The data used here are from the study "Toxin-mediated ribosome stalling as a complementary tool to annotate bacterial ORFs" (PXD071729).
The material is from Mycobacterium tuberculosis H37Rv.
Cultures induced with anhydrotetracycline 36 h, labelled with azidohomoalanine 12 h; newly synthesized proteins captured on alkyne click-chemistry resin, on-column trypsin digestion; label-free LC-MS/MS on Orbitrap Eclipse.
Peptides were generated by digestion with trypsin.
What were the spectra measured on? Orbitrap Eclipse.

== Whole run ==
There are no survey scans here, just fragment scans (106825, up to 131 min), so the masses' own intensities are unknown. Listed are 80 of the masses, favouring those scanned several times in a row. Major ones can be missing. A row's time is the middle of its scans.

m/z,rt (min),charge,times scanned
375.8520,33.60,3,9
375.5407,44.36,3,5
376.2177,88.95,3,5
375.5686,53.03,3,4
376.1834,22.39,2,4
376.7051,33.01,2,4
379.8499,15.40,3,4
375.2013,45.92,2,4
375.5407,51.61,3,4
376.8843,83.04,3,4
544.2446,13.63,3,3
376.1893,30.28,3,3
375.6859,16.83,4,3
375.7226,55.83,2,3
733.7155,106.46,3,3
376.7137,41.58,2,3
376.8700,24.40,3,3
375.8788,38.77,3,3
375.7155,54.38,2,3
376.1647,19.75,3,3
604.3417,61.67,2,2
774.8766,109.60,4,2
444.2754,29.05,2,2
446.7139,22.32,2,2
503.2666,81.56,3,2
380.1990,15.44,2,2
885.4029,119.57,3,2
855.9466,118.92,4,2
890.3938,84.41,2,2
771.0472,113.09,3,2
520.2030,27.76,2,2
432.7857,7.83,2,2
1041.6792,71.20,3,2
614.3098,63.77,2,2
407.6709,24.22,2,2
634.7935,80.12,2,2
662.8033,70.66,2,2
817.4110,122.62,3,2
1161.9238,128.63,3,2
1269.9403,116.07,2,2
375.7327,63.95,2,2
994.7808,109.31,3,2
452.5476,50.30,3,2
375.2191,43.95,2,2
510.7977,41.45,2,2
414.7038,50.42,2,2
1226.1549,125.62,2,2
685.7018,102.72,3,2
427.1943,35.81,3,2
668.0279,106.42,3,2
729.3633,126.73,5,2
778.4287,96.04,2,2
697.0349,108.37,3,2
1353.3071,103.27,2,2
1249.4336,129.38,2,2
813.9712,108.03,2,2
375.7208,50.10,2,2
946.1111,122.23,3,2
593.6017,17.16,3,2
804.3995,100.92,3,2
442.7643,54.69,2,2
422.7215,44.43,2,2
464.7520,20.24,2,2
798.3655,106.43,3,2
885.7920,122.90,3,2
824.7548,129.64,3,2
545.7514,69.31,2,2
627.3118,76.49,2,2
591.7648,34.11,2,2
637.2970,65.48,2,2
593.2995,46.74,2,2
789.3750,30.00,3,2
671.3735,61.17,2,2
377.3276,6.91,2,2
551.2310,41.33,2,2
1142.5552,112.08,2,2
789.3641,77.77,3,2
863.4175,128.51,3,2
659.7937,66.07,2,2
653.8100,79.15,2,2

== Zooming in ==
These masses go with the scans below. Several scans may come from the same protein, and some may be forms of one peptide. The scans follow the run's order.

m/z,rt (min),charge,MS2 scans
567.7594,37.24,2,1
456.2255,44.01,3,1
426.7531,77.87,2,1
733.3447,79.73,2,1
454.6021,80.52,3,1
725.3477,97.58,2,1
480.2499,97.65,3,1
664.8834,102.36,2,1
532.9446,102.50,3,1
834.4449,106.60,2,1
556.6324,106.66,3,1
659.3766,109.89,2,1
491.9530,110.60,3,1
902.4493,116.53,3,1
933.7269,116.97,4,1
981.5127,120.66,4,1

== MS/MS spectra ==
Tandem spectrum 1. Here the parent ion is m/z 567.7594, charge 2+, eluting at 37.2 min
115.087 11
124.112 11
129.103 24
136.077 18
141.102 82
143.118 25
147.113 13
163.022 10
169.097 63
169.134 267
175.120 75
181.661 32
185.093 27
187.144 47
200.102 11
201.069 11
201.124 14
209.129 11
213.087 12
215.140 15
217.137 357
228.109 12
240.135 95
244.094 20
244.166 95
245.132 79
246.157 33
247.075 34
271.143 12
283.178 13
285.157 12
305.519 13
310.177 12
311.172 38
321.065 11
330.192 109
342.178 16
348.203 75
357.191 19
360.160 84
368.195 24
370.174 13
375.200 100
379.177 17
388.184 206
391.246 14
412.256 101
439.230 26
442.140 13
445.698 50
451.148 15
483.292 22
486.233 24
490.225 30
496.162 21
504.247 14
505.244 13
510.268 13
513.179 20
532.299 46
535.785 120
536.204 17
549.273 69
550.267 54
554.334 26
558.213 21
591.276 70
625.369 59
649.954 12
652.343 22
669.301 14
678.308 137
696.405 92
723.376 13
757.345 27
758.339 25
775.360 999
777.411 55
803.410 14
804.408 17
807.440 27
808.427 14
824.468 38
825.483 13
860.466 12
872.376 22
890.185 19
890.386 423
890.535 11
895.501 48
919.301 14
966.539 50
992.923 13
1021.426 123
Leading candidate: IMDPSTDAER, 99%
Protein: Probable transcriptional regulatory protein (Probably TetR-family) (Rv3295, P96900)
Assignments:
y1+: 175.12
internal-PS: 185.09
internal-DP: 213.09
a2+: 217.14
b2+: 245.13
internal-MD: 247.08
y3-H2O+: 357.19
b3+: 360.16
y3+: 375.20
y7-H2O++: 379.18
y7++: 388.18
y8++: 445.70
y4+: 490.23
y5+: 591.28
y6+: 678.31
y7-H2O+: 757.35
y7-NH3+: 758.34
y7+: 775.36
y8-H2O+: 872.38
y8+: 890.39
y9+: 1021.43

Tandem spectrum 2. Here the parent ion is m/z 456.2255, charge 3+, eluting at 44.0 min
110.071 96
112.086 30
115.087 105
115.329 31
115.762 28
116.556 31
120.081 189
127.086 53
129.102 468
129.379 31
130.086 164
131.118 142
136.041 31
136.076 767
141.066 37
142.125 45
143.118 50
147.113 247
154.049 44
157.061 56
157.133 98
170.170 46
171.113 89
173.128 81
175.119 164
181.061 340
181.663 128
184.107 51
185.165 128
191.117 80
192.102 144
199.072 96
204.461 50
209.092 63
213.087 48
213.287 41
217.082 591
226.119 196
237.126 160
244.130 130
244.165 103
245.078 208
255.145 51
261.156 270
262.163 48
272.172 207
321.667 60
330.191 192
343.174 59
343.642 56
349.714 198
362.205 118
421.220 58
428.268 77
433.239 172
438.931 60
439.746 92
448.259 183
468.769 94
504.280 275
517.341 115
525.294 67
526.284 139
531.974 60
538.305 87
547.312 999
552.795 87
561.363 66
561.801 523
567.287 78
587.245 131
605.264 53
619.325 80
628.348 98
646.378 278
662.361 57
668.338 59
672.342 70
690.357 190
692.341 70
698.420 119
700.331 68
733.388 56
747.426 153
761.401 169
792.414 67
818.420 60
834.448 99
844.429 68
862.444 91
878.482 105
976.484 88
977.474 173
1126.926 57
Leading candidate: DEADRLYAATNK, 99%
Protein: Probable transcriptional regulatory protein (Probably TetR-family) (Rv3295, P96900)
Assignments:
imm. R-NH3: 112.09
y1-H2O+: 129.10
y1-NH3+: 130.09
imm. Y: 136.08
y1+: 147.11
a2+: 217.08
y2-NH3+: 244.13
b2+: 245.08
y2+: 261.16
internal-ADR: 343.17
y3+: 362.21
y4+: 433.24
y8++: 468.77
y5+: 504.28
y9++: 526.28
y10-H2O++: 552.80
y10++: 561.80
b5+: 587.25
b6+: 700.33

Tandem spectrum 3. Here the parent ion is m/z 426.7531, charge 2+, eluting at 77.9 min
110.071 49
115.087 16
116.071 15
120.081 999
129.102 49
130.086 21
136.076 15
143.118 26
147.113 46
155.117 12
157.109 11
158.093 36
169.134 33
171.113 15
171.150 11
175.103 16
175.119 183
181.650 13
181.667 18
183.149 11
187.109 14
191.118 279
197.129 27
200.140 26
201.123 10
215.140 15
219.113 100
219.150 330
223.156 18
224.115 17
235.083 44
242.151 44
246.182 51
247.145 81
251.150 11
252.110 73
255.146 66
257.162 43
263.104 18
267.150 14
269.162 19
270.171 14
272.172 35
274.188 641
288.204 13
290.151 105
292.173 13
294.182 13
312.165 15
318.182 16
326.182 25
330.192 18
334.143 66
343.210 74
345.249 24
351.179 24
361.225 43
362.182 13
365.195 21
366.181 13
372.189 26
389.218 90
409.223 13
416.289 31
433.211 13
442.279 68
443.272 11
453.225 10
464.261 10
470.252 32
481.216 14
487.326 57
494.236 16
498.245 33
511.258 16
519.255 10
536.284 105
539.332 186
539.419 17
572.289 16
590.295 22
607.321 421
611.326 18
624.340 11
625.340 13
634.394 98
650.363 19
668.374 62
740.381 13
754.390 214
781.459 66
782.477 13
Leading candidate: AFFAAVVK, 99%
Protein: Probable transcriptional regulatory protein (Probably TetR-family) (Rv3295, P96900)
Assignments:
imm. F: 120.08
y1-H2O+: 129.10
y1-NH3+: 130.09
y1+: 147.11
a2+: 191.12
b2+: 219.11
internal-AAV: 242.15
y2+: 246.18
internal-FAA: 290.15
y3+: 345.25
b3+: 366.18
internal-FAAV: 389.22
y4+: 416.29
y5+: 487.33
b6+: 607.32
y6+: 634.39
y7+: 781.46
Further peaks fit a co-eluting peptide: FVNHIEPVAPR, 3+, precursor 426.90. Ions: y1+ 175.12, b2+ 247.15, y2+ 272.17, y3+ 343.21, y4+ 442.28, b4+ 498.25, y5+ 539.33, y6+ 668.37

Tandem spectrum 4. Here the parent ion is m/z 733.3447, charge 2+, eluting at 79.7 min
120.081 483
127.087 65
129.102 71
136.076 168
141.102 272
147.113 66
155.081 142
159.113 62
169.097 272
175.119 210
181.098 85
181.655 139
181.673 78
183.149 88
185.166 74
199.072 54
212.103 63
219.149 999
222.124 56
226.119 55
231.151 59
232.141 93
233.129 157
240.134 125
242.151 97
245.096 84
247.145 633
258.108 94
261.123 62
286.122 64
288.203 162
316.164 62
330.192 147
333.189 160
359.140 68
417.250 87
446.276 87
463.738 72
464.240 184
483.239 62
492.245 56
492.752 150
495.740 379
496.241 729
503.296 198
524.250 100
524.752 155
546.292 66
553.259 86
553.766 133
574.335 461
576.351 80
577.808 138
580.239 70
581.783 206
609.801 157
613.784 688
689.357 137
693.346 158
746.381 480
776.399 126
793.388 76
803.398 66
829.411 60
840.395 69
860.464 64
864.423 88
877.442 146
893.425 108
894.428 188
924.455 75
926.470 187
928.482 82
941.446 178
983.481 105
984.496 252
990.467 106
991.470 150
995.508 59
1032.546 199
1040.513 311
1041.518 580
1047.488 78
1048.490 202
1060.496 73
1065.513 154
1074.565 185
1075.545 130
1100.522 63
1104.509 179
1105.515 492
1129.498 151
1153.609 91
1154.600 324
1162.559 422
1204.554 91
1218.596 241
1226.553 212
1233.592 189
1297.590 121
Leading candidate: APAPGMTM[+15.9949]FEEIR, 99%
Protein: Probable transcriptional regulatory protein (Probably TetR-family) (Rv3295, P96900)
Assignments:
imm. F: 120.08
a2+: 141.10
b2+: 169.10
y1+: 175.12
b3-H2O+: 222.12
b3+: 240.13
y2+: 288.20
y3+: 417.25
y4+: 546.29
y10-CH4SO++: 581.78
y10++: 613.78
y5+: 693.35
y6-CH4SO+: 776.40
y6+: 840.40
y7-CH4SO+: 877.44
y7+: 941.45
y9+: 1129.50
y10-CH4SO+: 1162.56
y10+: 1226.55
y11-CH4SO+: 1233.59
y11+: 1297.59
Further peaks fit a co-eluting peptide: FVLGGPM[+15.9949]GDAGLTGR, 2+, precursor 732.37. Ions: y2+ 232.14, b2+ 247.15, y3+ 333.19, y4+ 446.28, y5+ 503.30, y6+ 574.34, y7+ 689.36, y8+ 746.38, y10+ 990.47, y11+ 1047.49, y12+ 1104.51

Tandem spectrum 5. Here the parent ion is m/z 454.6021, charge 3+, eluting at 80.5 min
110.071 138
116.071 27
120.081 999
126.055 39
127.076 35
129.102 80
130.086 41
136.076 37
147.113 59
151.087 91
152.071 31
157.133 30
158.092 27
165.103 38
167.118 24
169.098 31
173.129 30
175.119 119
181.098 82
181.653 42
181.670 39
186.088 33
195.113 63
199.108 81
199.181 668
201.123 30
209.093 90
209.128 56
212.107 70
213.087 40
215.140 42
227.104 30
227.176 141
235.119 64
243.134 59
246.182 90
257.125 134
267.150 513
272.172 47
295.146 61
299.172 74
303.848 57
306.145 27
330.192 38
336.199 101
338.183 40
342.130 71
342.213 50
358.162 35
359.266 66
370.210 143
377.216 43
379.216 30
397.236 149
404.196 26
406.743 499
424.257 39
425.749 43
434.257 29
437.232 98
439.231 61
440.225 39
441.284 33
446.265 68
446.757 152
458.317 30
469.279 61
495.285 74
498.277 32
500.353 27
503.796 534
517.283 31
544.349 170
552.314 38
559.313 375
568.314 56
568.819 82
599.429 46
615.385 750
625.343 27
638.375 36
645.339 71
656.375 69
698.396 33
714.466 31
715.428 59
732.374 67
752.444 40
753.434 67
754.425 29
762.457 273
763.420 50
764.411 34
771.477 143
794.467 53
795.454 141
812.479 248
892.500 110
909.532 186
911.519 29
Leading candidate: LIEPPPSLSRPR, 99%
Protein: Probable cold shock-like protein B CspB (cspB, I6WZM9)
Assignments:
y1-NH3+: 158.09
y1+: 175.12
a2+: 199.18
b2+: 227.18
y2+: 272.17
y9+++: 336.20
y10+++: 379.22
y7++: 406.74
y8-H2O++: 446.27
y8-NH3++: 446.76
y9-NH3++: 495.29
y4-NH3+: 498.28
y9++: 503.80
y10-H2O++: 559.31
y10++: 568.31
y6-NH3+: 698.40
y6+: 715.43
y7-H2O+: 794.47
y7-NH3+: 795.45
y7+: 812.48
y8-NH3+: 892.50
y8+: 909.53
Further peaks fit a co-eluting peptide: FFAGQLVK, 2+, precursor 455.26. Ions: y1+ 147.11, y2+ 246.18, b2+ 295.15, y3+ 359.27, y5+ 544.35, y6+ 615.39, y7+ 762.46, b7+ 763.42

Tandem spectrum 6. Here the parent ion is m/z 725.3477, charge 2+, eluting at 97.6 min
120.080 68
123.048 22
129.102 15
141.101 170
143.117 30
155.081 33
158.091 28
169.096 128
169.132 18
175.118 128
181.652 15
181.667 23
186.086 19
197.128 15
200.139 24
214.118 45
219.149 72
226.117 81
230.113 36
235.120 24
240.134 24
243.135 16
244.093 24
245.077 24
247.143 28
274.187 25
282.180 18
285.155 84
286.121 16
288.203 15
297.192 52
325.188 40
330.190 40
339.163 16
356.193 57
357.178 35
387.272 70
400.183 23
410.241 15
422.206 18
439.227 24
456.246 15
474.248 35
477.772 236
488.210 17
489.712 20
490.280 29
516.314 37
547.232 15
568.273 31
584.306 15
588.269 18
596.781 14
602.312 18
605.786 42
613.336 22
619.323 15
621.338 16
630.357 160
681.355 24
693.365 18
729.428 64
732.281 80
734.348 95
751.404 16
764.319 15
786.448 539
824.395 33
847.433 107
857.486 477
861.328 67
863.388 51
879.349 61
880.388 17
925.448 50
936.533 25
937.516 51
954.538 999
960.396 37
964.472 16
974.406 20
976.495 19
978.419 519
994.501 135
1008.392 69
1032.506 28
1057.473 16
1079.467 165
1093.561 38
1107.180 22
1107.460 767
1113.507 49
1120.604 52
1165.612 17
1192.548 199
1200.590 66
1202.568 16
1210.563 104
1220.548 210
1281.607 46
Compared with scan 4, the neutral mass is about 15.99 Da lighter. Recurring here: that scan's b2+, b3+, y1+ and y2+. Moved by the same mass, divided by the ion's charge: that scan's y6+ to 824.40, y7+ to 925.45, y9+ to 1113.51, y10+ to 1210.56, y10++ to 605.79.
Leading candidate: APAPGMTMFEEIR, 90%
Protein: Probable transcriptional regulatory protein (Probably TetR-family) (Rv3295, P96900)
Assignments:
imm. F: 120.08
a2+: 141.10
y1-NH3+: 158.09
b2+: 169.10
y1+: 175.12
b3+: 240.13
y2+: 288.20
y10-H2O++: 596.78
y10++: 605.79
y5+: 693.37
y6+: 824.40
y7+: 925.45
y9+: 1113.51
y10-H2O+: 1192.55
y10+: 1210.56
y11+: 1281.61
Further peaks fit a co-eluting peptide: VFSREDEDELPAGVNELVR, 3+, precursor 725.36. Ions: b2+ 247.14, y2+ 274.19, y3+ 387.27, b4+ 490.28, y4+ 516.31, b5+ 619.32, y5+ 630.36, y6+ 729.43, b6+ 734.35, y7+ 786.45, y8+ 857.49, b7+ 863.39, y9+ 954.54, b8+ 978.42, b9+ 1107.46, b10+ 1220.55

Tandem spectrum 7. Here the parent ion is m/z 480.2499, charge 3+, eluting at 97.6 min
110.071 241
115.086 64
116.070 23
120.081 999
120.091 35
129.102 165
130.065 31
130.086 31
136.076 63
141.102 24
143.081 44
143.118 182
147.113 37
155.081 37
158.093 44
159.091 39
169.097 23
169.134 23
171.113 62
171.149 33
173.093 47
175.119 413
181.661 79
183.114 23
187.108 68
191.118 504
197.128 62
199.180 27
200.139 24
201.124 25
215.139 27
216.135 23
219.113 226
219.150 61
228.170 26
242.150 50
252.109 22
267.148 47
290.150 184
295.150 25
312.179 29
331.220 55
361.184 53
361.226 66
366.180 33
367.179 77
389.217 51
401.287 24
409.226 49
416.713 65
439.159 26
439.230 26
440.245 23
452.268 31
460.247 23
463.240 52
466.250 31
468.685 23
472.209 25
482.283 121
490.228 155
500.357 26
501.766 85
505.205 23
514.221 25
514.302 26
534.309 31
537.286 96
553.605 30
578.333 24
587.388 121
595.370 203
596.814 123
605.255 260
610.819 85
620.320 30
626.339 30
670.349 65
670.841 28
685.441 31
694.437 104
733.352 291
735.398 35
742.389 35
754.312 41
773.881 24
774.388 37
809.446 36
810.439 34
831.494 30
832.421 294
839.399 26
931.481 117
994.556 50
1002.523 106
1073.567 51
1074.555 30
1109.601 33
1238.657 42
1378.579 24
Relative to scan 3, the neutral mass is about 586.24 Da heavier. Shared peaks include that scan's b2+ and b3+. Shifted by that mass: that scan's y1+ to 733.35 (y6+ here), y2+ to 832.42 (y7+ here), y3+ to 931.48 (y8+ here), y4+ to 1002.52 (y9+ here), y5+ to 1073.57 (y10+ here).
Leading candidate: AFFAAVVKDEADR, 99%
Protein: Probable transcriptional regulatory protein (Probably TetR-family) (Rv3295, P96900)
Assignments:
internal-AA-CO: 115.09
imm. F: 120.08
internal-AA: 143.08
internal-AV-CO: 143.12
y1-NH3+: 158.09
internal-AV: 171.11
y1+: 175.12
a2+: 191.12
b2+: 219.11
internal-VK: 228.17
internal-AAV: 242.15
y2+: 290.15
y3+: 361.18
b3+: 366.18
y6++: 367.18
internal-FAAV: 389.22
y7++: 416.71
y8++: 466.25
y4+: 490.23
y9++: 501.77
y10++: 537.29
y5+: 605.26
y11++: 610.82
y6+: 733.35
y7+: 832.42
y8+: 931.48
y9+: 1002.52
y10+: 1073.57

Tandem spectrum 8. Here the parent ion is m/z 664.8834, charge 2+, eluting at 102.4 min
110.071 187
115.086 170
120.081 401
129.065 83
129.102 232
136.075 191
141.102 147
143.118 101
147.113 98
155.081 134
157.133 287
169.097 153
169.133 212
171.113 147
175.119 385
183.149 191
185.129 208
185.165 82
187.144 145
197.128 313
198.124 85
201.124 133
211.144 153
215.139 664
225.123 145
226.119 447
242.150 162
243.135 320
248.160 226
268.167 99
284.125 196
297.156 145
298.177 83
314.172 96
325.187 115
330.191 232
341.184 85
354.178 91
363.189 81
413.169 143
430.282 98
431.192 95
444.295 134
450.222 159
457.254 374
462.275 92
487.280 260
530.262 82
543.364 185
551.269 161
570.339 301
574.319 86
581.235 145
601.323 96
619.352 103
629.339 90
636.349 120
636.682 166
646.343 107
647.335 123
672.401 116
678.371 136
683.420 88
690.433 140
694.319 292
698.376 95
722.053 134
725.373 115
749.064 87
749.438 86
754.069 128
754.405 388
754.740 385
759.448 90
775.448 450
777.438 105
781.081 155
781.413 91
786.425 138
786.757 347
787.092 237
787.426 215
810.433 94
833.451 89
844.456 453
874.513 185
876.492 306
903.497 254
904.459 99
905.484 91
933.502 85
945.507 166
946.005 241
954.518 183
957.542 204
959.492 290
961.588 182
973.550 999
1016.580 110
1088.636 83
Leading candidate: ELLPGEFVVVAR, 99%
Protein: Conserved protein (Rv0801, O06633)
Assignments:
imm. F: 120.08
y1+: 175.12
a2+: 215.14
b2-H2O+: 225.12
b2+: 243.14
internal-LPG: 268.17
internal-PGE: 284.13
internal-PGEF: 431.19
y4+: 444.30
y9++: 487.28
internal-PGEFV: 530.26
y5+: 543.36
y6+: 690.43
y8+: 876.49
y9+: 973.55

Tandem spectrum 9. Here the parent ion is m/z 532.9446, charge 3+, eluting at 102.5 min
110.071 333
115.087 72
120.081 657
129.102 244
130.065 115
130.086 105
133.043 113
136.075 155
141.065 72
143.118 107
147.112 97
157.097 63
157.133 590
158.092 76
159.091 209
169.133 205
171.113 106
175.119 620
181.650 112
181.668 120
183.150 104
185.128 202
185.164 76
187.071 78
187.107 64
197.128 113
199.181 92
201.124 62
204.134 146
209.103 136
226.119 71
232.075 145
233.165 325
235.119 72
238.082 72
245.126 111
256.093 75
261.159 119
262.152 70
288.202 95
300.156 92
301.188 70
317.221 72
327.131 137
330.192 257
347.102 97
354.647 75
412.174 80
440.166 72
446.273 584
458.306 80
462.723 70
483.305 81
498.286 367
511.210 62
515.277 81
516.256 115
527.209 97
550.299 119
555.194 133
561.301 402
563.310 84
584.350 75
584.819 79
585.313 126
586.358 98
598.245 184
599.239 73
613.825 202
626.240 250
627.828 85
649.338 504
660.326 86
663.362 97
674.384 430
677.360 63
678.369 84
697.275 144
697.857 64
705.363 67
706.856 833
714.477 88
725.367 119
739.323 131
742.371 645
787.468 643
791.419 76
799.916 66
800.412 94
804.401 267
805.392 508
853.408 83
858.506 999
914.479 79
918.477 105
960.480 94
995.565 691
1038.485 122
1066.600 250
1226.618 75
Leading candidate: LADAC[+57.0215]AHALLDAISR, 99%
Protein: Probable transcriptional regulatory protein (Probably TetR-family) (Rv3295, P96900)
Assignments:
imm. H: 110.07
imm. C(cam): 133.04
a2+: 157.13
y1-NH3+: 158.09
y1+: 175.12
b2+: 185.13
internal-AD: 187.07
internal-IS: 201.12
internal-AH: 209.10
internal-AC[+57.0215]: 232.08
y2-NH3+: 245.13
y2+: 262.15
b3+: 300.16
internal-DAC[+57.0215]: 347.10
y4+: 446.27
y9++: 498.29
y5+: 561.30
y11++: 613.83
y12++: 649.34
y6+: 674.38
y13++: 706.86
b7+: 739.32
y14++: 742.37
y7+: 787.47
y8+: 858.51
y9+: 995.57
y10+: 1066.60

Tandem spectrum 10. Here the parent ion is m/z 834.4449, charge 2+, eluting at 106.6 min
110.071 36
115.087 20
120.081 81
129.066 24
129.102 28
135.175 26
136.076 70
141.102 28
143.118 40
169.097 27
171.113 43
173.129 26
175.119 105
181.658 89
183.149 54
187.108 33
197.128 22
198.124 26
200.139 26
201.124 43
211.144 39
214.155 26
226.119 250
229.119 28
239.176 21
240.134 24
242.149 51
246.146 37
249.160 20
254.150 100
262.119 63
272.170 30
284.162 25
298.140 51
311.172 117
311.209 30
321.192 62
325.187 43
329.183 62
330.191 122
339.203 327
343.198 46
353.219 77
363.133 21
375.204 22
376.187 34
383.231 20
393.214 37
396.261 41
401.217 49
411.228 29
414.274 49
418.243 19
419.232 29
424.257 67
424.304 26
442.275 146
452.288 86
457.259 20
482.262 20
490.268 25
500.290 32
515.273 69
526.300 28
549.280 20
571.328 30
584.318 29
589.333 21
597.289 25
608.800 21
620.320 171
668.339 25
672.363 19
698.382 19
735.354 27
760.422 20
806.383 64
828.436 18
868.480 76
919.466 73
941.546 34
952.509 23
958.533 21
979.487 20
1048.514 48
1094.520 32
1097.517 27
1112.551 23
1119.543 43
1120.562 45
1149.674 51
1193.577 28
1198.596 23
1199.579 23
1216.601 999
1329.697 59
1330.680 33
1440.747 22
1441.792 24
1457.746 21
Leading candidate: LPQIPAELADAMATAR, 99%
Protein: Probable transcriptional regulatory protein (Probably TetR-family) (Rv3295, P96900)
Assignments:
internal-PA-CO: 141.10
internal-PA: 169.10
y1+: 175.12
a2+: 183.15
internal-PQ-CO: 198.12
b2+: 211.14
internal-QI-CO: 214.16
internal-PQ: 226.12
internal-QI: 242.15
internal-PAE: 298.14
a3+: 311.21
b3-H2O+: 321.19
b3+: 339.20
y4-NH3+: 401.22
internal-IPAE: 411.23
y4+: 418.24
b4+: 452.29
internal-PAELA: 482.26
y5+: 549.28
internal-PAELAD: 597.29
y12++: 608.80
y6+: 620.32
y7+: 735.35
y8+: 806.38
y9+: 919.47
y10+: 1048.51
y11+: 1119.54
y12-H2O+: 1198.60
y12-NH3+: 1199.58
y12+: 1216.60
y13+: 1329.70
y14+: 1457.75

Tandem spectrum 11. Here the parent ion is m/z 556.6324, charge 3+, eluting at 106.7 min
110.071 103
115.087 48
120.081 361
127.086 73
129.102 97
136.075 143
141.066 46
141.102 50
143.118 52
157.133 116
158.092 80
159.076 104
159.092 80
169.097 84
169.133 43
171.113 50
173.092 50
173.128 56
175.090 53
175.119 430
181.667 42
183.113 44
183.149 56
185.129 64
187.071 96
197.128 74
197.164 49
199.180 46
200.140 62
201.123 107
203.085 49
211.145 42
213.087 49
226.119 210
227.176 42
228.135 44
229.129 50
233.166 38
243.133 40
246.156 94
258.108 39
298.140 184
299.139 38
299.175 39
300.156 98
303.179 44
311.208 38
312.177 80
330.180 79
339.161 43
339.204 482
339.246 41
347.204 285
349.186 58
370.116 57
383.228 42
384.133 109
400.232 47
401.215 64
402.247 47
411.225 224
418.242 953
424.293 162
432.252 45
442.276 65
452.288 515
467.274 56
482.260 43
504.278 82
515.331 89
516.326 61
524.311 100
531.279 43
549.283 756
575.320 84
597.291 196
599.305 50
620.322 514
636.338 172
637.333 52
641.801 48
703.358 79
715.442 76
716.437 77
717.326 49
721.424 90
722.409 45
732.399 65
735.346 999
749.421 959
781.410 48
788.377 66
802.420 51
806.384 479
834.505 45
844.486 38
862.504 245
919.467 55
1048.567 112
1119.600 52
Same neutral mass as scan 10, at another charge and at about the same time. The peaks in common include scan 10's b4+, y1+, y4+, y5+, y6+, y7+, y8+ and y9+.
Leading candidate: LPQIPAELADAMATAR, 99%
Protein: Probable transcriptional regulatory protein (Probably TetR-family) (Rv3295, P96900)
Assignments:
internal-PA-CO: 141.10
internal-LA-CO: 157.13
y1-NH3+: 158.09
internal-AD-CO: 159.08
internal-PA: 169.10
internal-AT: 173.09
internal-AM-CO: 175.09
y1+: 175.12
a2+: 183.15
internal-LA: 185.13
internal-AD: 187.07
internal-AM: 203.09
b2+: 211.15
internal-PQ: 226.12
y2-NH3+: 229.13
internal-EL: 243.13
y2+: 246.16
internal-ADA: 258.11
internal-PAE: 298.14
internal-LAD: 300.16
a3+: 311.21
y3-NH3+: 330.18
b3+: 339.20
y3+: 347.20
y4-H2O+: 400.23
y4-NH3+: 401.22
internal-IPAE: 411.23
y4+: 418.24
a4+: 424.29
b4+: 452.29
internal-PAELA: 482.26
y5+: 549.28
internal-PAELAD: 597.29
y6+: 620.32
internal-PQIPAE: 636.34
a7+: 721.42
b7-NH3+: 732.40
y7+: 735.35
b7+: 749.42
y8-H2O+: 788.38
y8+: 806.38
a8+: 834.51
b8+: 862.50
y9+: 919.47
b10+: 1048.57
b11+: 1119.60

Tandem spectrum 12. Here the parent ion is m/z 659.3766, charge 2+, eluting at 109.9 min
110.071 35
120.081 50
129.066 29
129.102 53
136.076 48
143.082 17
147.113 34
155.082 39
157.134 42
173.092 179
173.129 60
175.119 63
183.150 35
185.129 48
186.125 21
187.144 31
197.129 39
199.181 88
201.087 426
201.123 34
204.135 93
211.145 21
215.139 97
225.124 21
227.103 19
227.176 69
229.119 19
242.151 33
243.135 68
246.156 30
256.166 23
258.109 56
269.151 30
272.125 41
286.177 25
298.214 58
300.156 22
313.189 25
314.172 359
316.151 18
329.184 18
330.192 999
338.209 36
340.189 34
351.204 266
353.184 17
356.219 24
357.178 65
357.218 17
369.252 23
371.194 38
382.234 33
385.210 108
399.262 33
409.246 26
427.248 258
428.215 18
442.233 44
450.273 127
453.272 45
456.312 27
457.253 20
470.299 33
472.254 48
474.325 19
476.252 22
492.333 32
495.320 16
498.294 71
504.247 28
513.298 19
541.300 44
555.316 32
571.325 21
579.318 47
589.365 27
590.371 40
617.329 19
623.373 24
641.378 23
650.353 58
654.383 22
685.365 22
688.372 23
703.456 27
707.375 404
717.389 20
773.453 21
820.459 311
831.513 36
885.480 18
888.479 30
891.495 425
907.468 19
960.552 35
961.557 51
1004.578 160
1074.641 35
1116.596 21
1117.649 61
Leading candidate: AELLALGAEVFGK, 99%
Protein: Probable transcriptional regulatory protein (Probably TetR-family) (Rv3295, P96900)
Assignments:
imm. F: 120.08
internal-GA: 129.07
y1-H2O+: 129.10
y1+: 147.11
internal-LA-CO: 157.13
a2+: 173.09
internal-LA: 185.13
y2-H2O+: 186.13
internal-LL-CO: 199.18
b2+: 201.09
internal-EV-CO: 201.12
y2+: 204.14
internal-EL-CO: 215.14
internal-EL-H2O: 225.12
internal-LL: 227.18
internal-EV: 229.12
internal-ALG: 242.15
internal-EL: 243.14
internal-GAE: 258.11
a3+: 286.18
internal-LLA: 298.21
internal-AEV: 300.16
internal-ALGA: 313.19
b3+: 314.17
internal-ELL-H2O: 338.21
y3+: 351.20
internal-ELL: 356.22
internal-GAEV: 357.18
internal-LGAE: 371.19
b4-H2O+: 409.25
y4+: 450.27
a5+: 470.30
b5+: 498.29
y5+: 579.32
y6+: 650.35
y7+: 707.38
y8+: 820.46
y9+: 891.50
y10+: 1004.58

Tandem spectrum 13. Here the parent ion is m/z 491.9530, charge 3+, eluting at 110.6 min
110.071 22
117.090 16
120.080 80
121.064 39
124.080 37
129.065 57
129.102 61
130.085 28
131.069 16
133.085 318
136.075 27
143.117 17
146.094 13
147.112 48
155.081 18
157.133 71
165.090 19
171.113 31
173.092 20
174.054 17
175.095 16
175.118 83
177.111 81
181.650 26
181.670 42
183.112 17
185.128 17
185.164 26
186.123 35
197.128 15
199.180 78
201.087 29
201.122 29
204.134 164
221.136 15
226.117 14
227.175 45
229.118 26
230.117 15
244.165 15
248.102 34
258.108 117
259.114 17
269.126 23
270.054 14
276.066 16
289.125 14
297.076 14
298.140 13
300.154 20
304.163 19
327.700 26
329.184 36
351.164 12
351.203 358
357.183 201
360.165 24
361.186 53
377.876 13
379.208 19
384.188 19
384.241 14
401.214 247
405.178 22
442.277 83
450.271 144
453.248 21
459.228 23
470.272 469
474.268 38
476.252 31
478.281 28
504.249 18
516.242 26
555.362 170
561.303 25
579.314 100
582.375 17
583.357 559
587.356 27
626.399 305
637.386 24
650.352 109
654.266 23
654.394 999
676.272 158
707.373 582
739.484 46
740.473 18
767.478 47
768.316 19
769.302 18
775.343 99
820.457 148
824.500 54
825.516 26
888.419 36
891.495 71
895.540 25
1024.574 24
Against scan 12, the neutral mass is about 156.10 Da heavier. Recurring here: scan 12's y2+, y3+, y4+, y5+, y6+, y7+, y8+ and y9+. Moved by the same mass: that scan's b3+ to 470.27 (b4+ here), b5+ to 654.39 (b6+ here).
Leading candidate: RAELLALGAEVFGK, 99%
Protein: Probable transcriptional regulatory protein (Probably TetR-family) (Rv3295, P96900)
Assignments:
imm. F: 120.08
internal-GA: 129.07
y1-H2O+: 129.10
y1-NH3+: 130.09
internal-LG-CO: 143.12
y1+: 147.11
internal-LA-CO: 157.13
internal-LG: 171.11
internal-AE-CO: 173.09
internal-LA: 185.13
y2-H2O+: 186.12
internal-LL-CO: 199.18
internal-AE: 201.09
internal-EV-CO: 201.12
y2+: 204.13
internal-LL: 227.18
internal-EV: 229.12
internal-GAE: 258.11
internal-AEV: 300.15
internal-VFG: 304.16
b6++: 327.70
y3+: 351.20
b7++: 384.24
a4+: 442.28
y4+: 450.27
b4-NH3+: 453.25
b4+: 470.27
a5+: 555.36
y5-H2O+: 561.30
y5+: 579.31
b5+: 583.36
a6+: 626.40
y6+: 650.35
b6+: 654.39
y7+: 707.37
a7+: 739.48
b7+: 767.48
y8+: 820.46
b8+: 824.50
y9+: 891.50
b9+: 895.54
b10+: 1024.57

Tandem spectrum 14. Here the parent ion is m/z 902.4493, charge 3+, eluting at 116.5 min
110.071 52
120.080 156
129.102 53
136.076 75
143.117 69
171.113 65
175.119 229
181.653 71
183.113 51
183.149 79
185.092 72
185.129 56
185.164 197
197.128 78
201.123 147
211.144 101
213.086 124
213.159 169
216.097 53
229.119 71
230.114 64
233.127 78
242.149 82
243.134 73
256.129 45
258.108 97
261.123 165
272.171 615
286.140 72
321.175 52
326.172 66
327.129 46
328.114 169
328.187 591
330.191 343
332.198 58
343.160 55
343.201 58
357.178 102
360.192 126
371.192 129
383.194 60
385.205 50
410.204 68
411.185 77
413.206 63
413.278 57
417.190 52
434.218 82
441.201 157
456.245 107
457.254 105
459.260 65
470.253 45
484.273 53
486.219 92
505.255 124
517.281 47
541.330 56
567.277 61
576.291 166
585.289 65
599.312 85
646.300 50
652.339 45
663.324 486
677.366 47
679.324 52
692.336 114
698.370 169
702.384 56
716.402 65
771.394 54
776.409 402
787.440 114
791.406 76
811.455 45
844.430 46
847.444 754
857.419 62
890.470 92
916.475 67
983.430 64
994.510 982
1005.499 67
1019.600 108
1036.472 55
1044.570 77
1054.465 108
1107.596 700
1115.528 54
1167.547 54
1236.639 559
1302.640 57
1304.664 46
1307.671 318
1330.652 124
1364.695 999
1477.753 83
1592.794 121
Leading candidate: ISNFTDVDALGLEPDLDVVFASDPR, 90%
Protein: Cobyric acid synthase (cobQ, P9WP95)
Assignments:
imm. F: 120.08
y1+: 175.12
b2-H2O+: 183.11
b2+: 201.12
y2+: 272.17
y6+: 692.34
y7+: 791.41
y8+: 890.47
y9+: 1005.50
b11-H2O+: 1115.53
y12+: 1330.65

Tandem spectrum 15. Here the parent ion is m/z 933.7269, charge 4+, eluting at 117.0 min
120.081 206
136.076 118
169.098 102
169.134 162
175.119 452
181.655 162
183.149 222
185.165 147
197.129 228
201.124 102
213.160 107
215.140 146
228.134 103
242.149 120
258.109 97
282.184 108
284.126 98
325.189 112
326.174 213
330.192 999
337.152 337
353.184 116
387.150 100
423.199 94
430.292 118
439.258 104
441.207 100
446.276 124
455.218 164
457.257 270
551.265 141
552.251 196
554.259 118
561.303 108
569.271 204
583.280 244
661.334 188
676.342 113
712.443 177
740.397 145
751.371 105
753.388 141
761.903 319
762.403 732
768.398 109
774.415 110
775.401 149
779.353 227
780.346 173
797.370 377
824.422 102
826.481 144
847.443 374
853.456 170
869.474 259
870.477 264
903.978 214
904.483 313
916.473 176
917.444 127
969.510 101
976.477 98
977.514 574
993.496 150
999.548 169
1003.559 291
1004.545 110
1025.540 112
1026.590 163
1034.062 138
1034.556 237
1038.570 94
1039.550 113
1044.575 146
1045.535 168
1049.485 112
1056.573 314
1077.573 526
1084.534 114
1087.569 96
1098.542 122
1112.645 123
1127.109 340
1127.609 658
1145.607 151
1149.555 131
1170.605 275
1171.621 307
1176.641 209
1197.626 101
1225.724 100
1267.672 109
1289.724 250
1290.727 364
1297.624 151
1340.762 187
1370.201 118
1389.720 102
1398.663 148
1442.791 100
Leading candidate: unknown

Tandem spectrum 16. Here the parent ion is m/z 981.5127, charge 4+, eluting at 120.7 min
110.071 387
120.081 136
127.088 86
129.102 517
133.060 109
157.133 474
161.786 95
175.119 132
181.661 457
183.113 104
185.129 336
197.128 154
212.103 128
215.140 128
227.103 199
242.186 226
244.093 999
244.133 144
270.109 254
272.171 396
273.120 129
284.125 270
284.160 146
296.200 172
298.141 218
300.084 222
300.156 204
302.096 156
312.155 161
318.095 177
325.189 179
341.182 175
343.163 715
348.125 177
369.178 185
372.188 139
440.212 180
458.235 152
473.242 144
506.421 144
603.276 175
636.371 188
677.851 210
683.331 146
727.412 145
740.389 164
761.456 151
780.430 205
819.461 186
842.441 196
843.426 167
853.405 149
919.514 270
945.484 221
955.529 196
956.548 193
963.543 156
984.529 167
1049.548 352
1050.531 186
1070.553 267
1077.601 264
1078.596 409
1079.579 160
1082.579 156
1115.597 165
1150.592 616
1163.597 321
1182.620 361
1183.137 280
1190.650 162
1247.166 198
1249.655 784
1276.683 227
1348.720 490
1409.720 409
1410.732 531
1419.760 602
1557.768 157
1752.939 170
Leading candidate: LADDSLTAAMDTLLKPGDVATAPVHAVVTTEQQLFQR, 90%
Protein: Uncharacterized protein Rv1836c (Rv1836c, P9WLQ9)
Assignments:
imm. H: 110.07
imm. F: 120.08
a2+: 157.13
y1+: 175.12
b2+: 185.13
internal-PGD: 270.11
internal-DDS-H2O: 300.08
b3+: 300.16
internal-ADD: 302.10
internal-DDS: 318.10
internal-ATAP: 341.18
internal-GDVA: 343.16
internal-MDT: 348.13
internal-PGDV: 369.18
internal-PGDVA: 440.21
y8+: 1049.55
b21++: 1050.53
y9+: 1150.59
y22++: 1182.62
y10+: 1249.66
y11+: 1348.72
y12+: 1419.76
y15+: 1752.94

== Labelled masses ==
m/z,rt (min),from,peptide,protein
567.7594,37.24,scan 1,IMDPSTDAER,Probable transcriptional regulatory protein (Probably TetR-family) (P96900)
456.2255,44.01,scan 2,DEADRLYAATNK,Probable transcriptional regulatory protein (Probably TetR-family) (P96900)
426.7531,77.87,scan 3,AFFAAVVK,Probable transcriptional regulatory protein (Probably TetR-family) (P96900)
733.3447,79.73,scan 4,APAPGMTM[+15.9949]FEEIR,Probable transcriptional regulatory protein (Probably TetR-family) (P96900)
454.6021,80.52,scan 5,LIEPPPSLSRPR,cspB
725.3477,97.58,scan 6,APAPGMTMFEEIR,Probable transcriptional regulatory protein (Probably TetR-family) (P96900)
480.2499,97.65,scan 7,AFFAAVVKDEADR,Probable transcriptional regulatory protein (Probably TetR-family) (P96900)
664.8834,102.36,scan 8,ELLPGEFVVVAR,Conserved protein (O06633)
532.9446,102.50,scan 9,LADAC[+57.0215]AHALLDAISR,Probable transcriptional regulatory protein (Probably TetR-family) (P96900)
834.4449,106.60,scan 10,LPQIPAELADAMATAR,Probable transcriptional regulatory protein (Probably TetR-family) (P96900)
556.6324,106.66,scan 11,LPQIPAELADAMATAR,Probable transcriptional regulatory protein (Probably TetR-family) (P96900)
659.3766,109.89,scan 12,AELLALGAEVFGK,Probable transcriptional regulatory protein (Probably TetR-family) (P96900)
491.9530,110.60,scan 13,RAELLALGAEVFGK,Probable transcriptional regulatory protein (Probably TetR-family) (P96900)
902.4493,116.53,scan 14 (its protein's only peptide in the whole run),ISNFTDVDALGLEPDLDVVFASDPR,cobQ (rests on one peptide)
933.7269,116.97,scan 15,unlabelled,-
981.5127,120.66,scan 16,LADDSLTAAMDTLLKPGDVATAPVHAVVTTEQQLFQR,Rv1836c

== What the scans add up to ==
- Scans 1, 2, 3, 4, 6, 7, 9, 10, 11, 12 and 13: 9 peptides of Probable transcriptional regulatory protein (Probably TetR-family) (Rv3295, P96900). These scans cover residues 14-27, 58-90 and 180-220 of its 221 residues.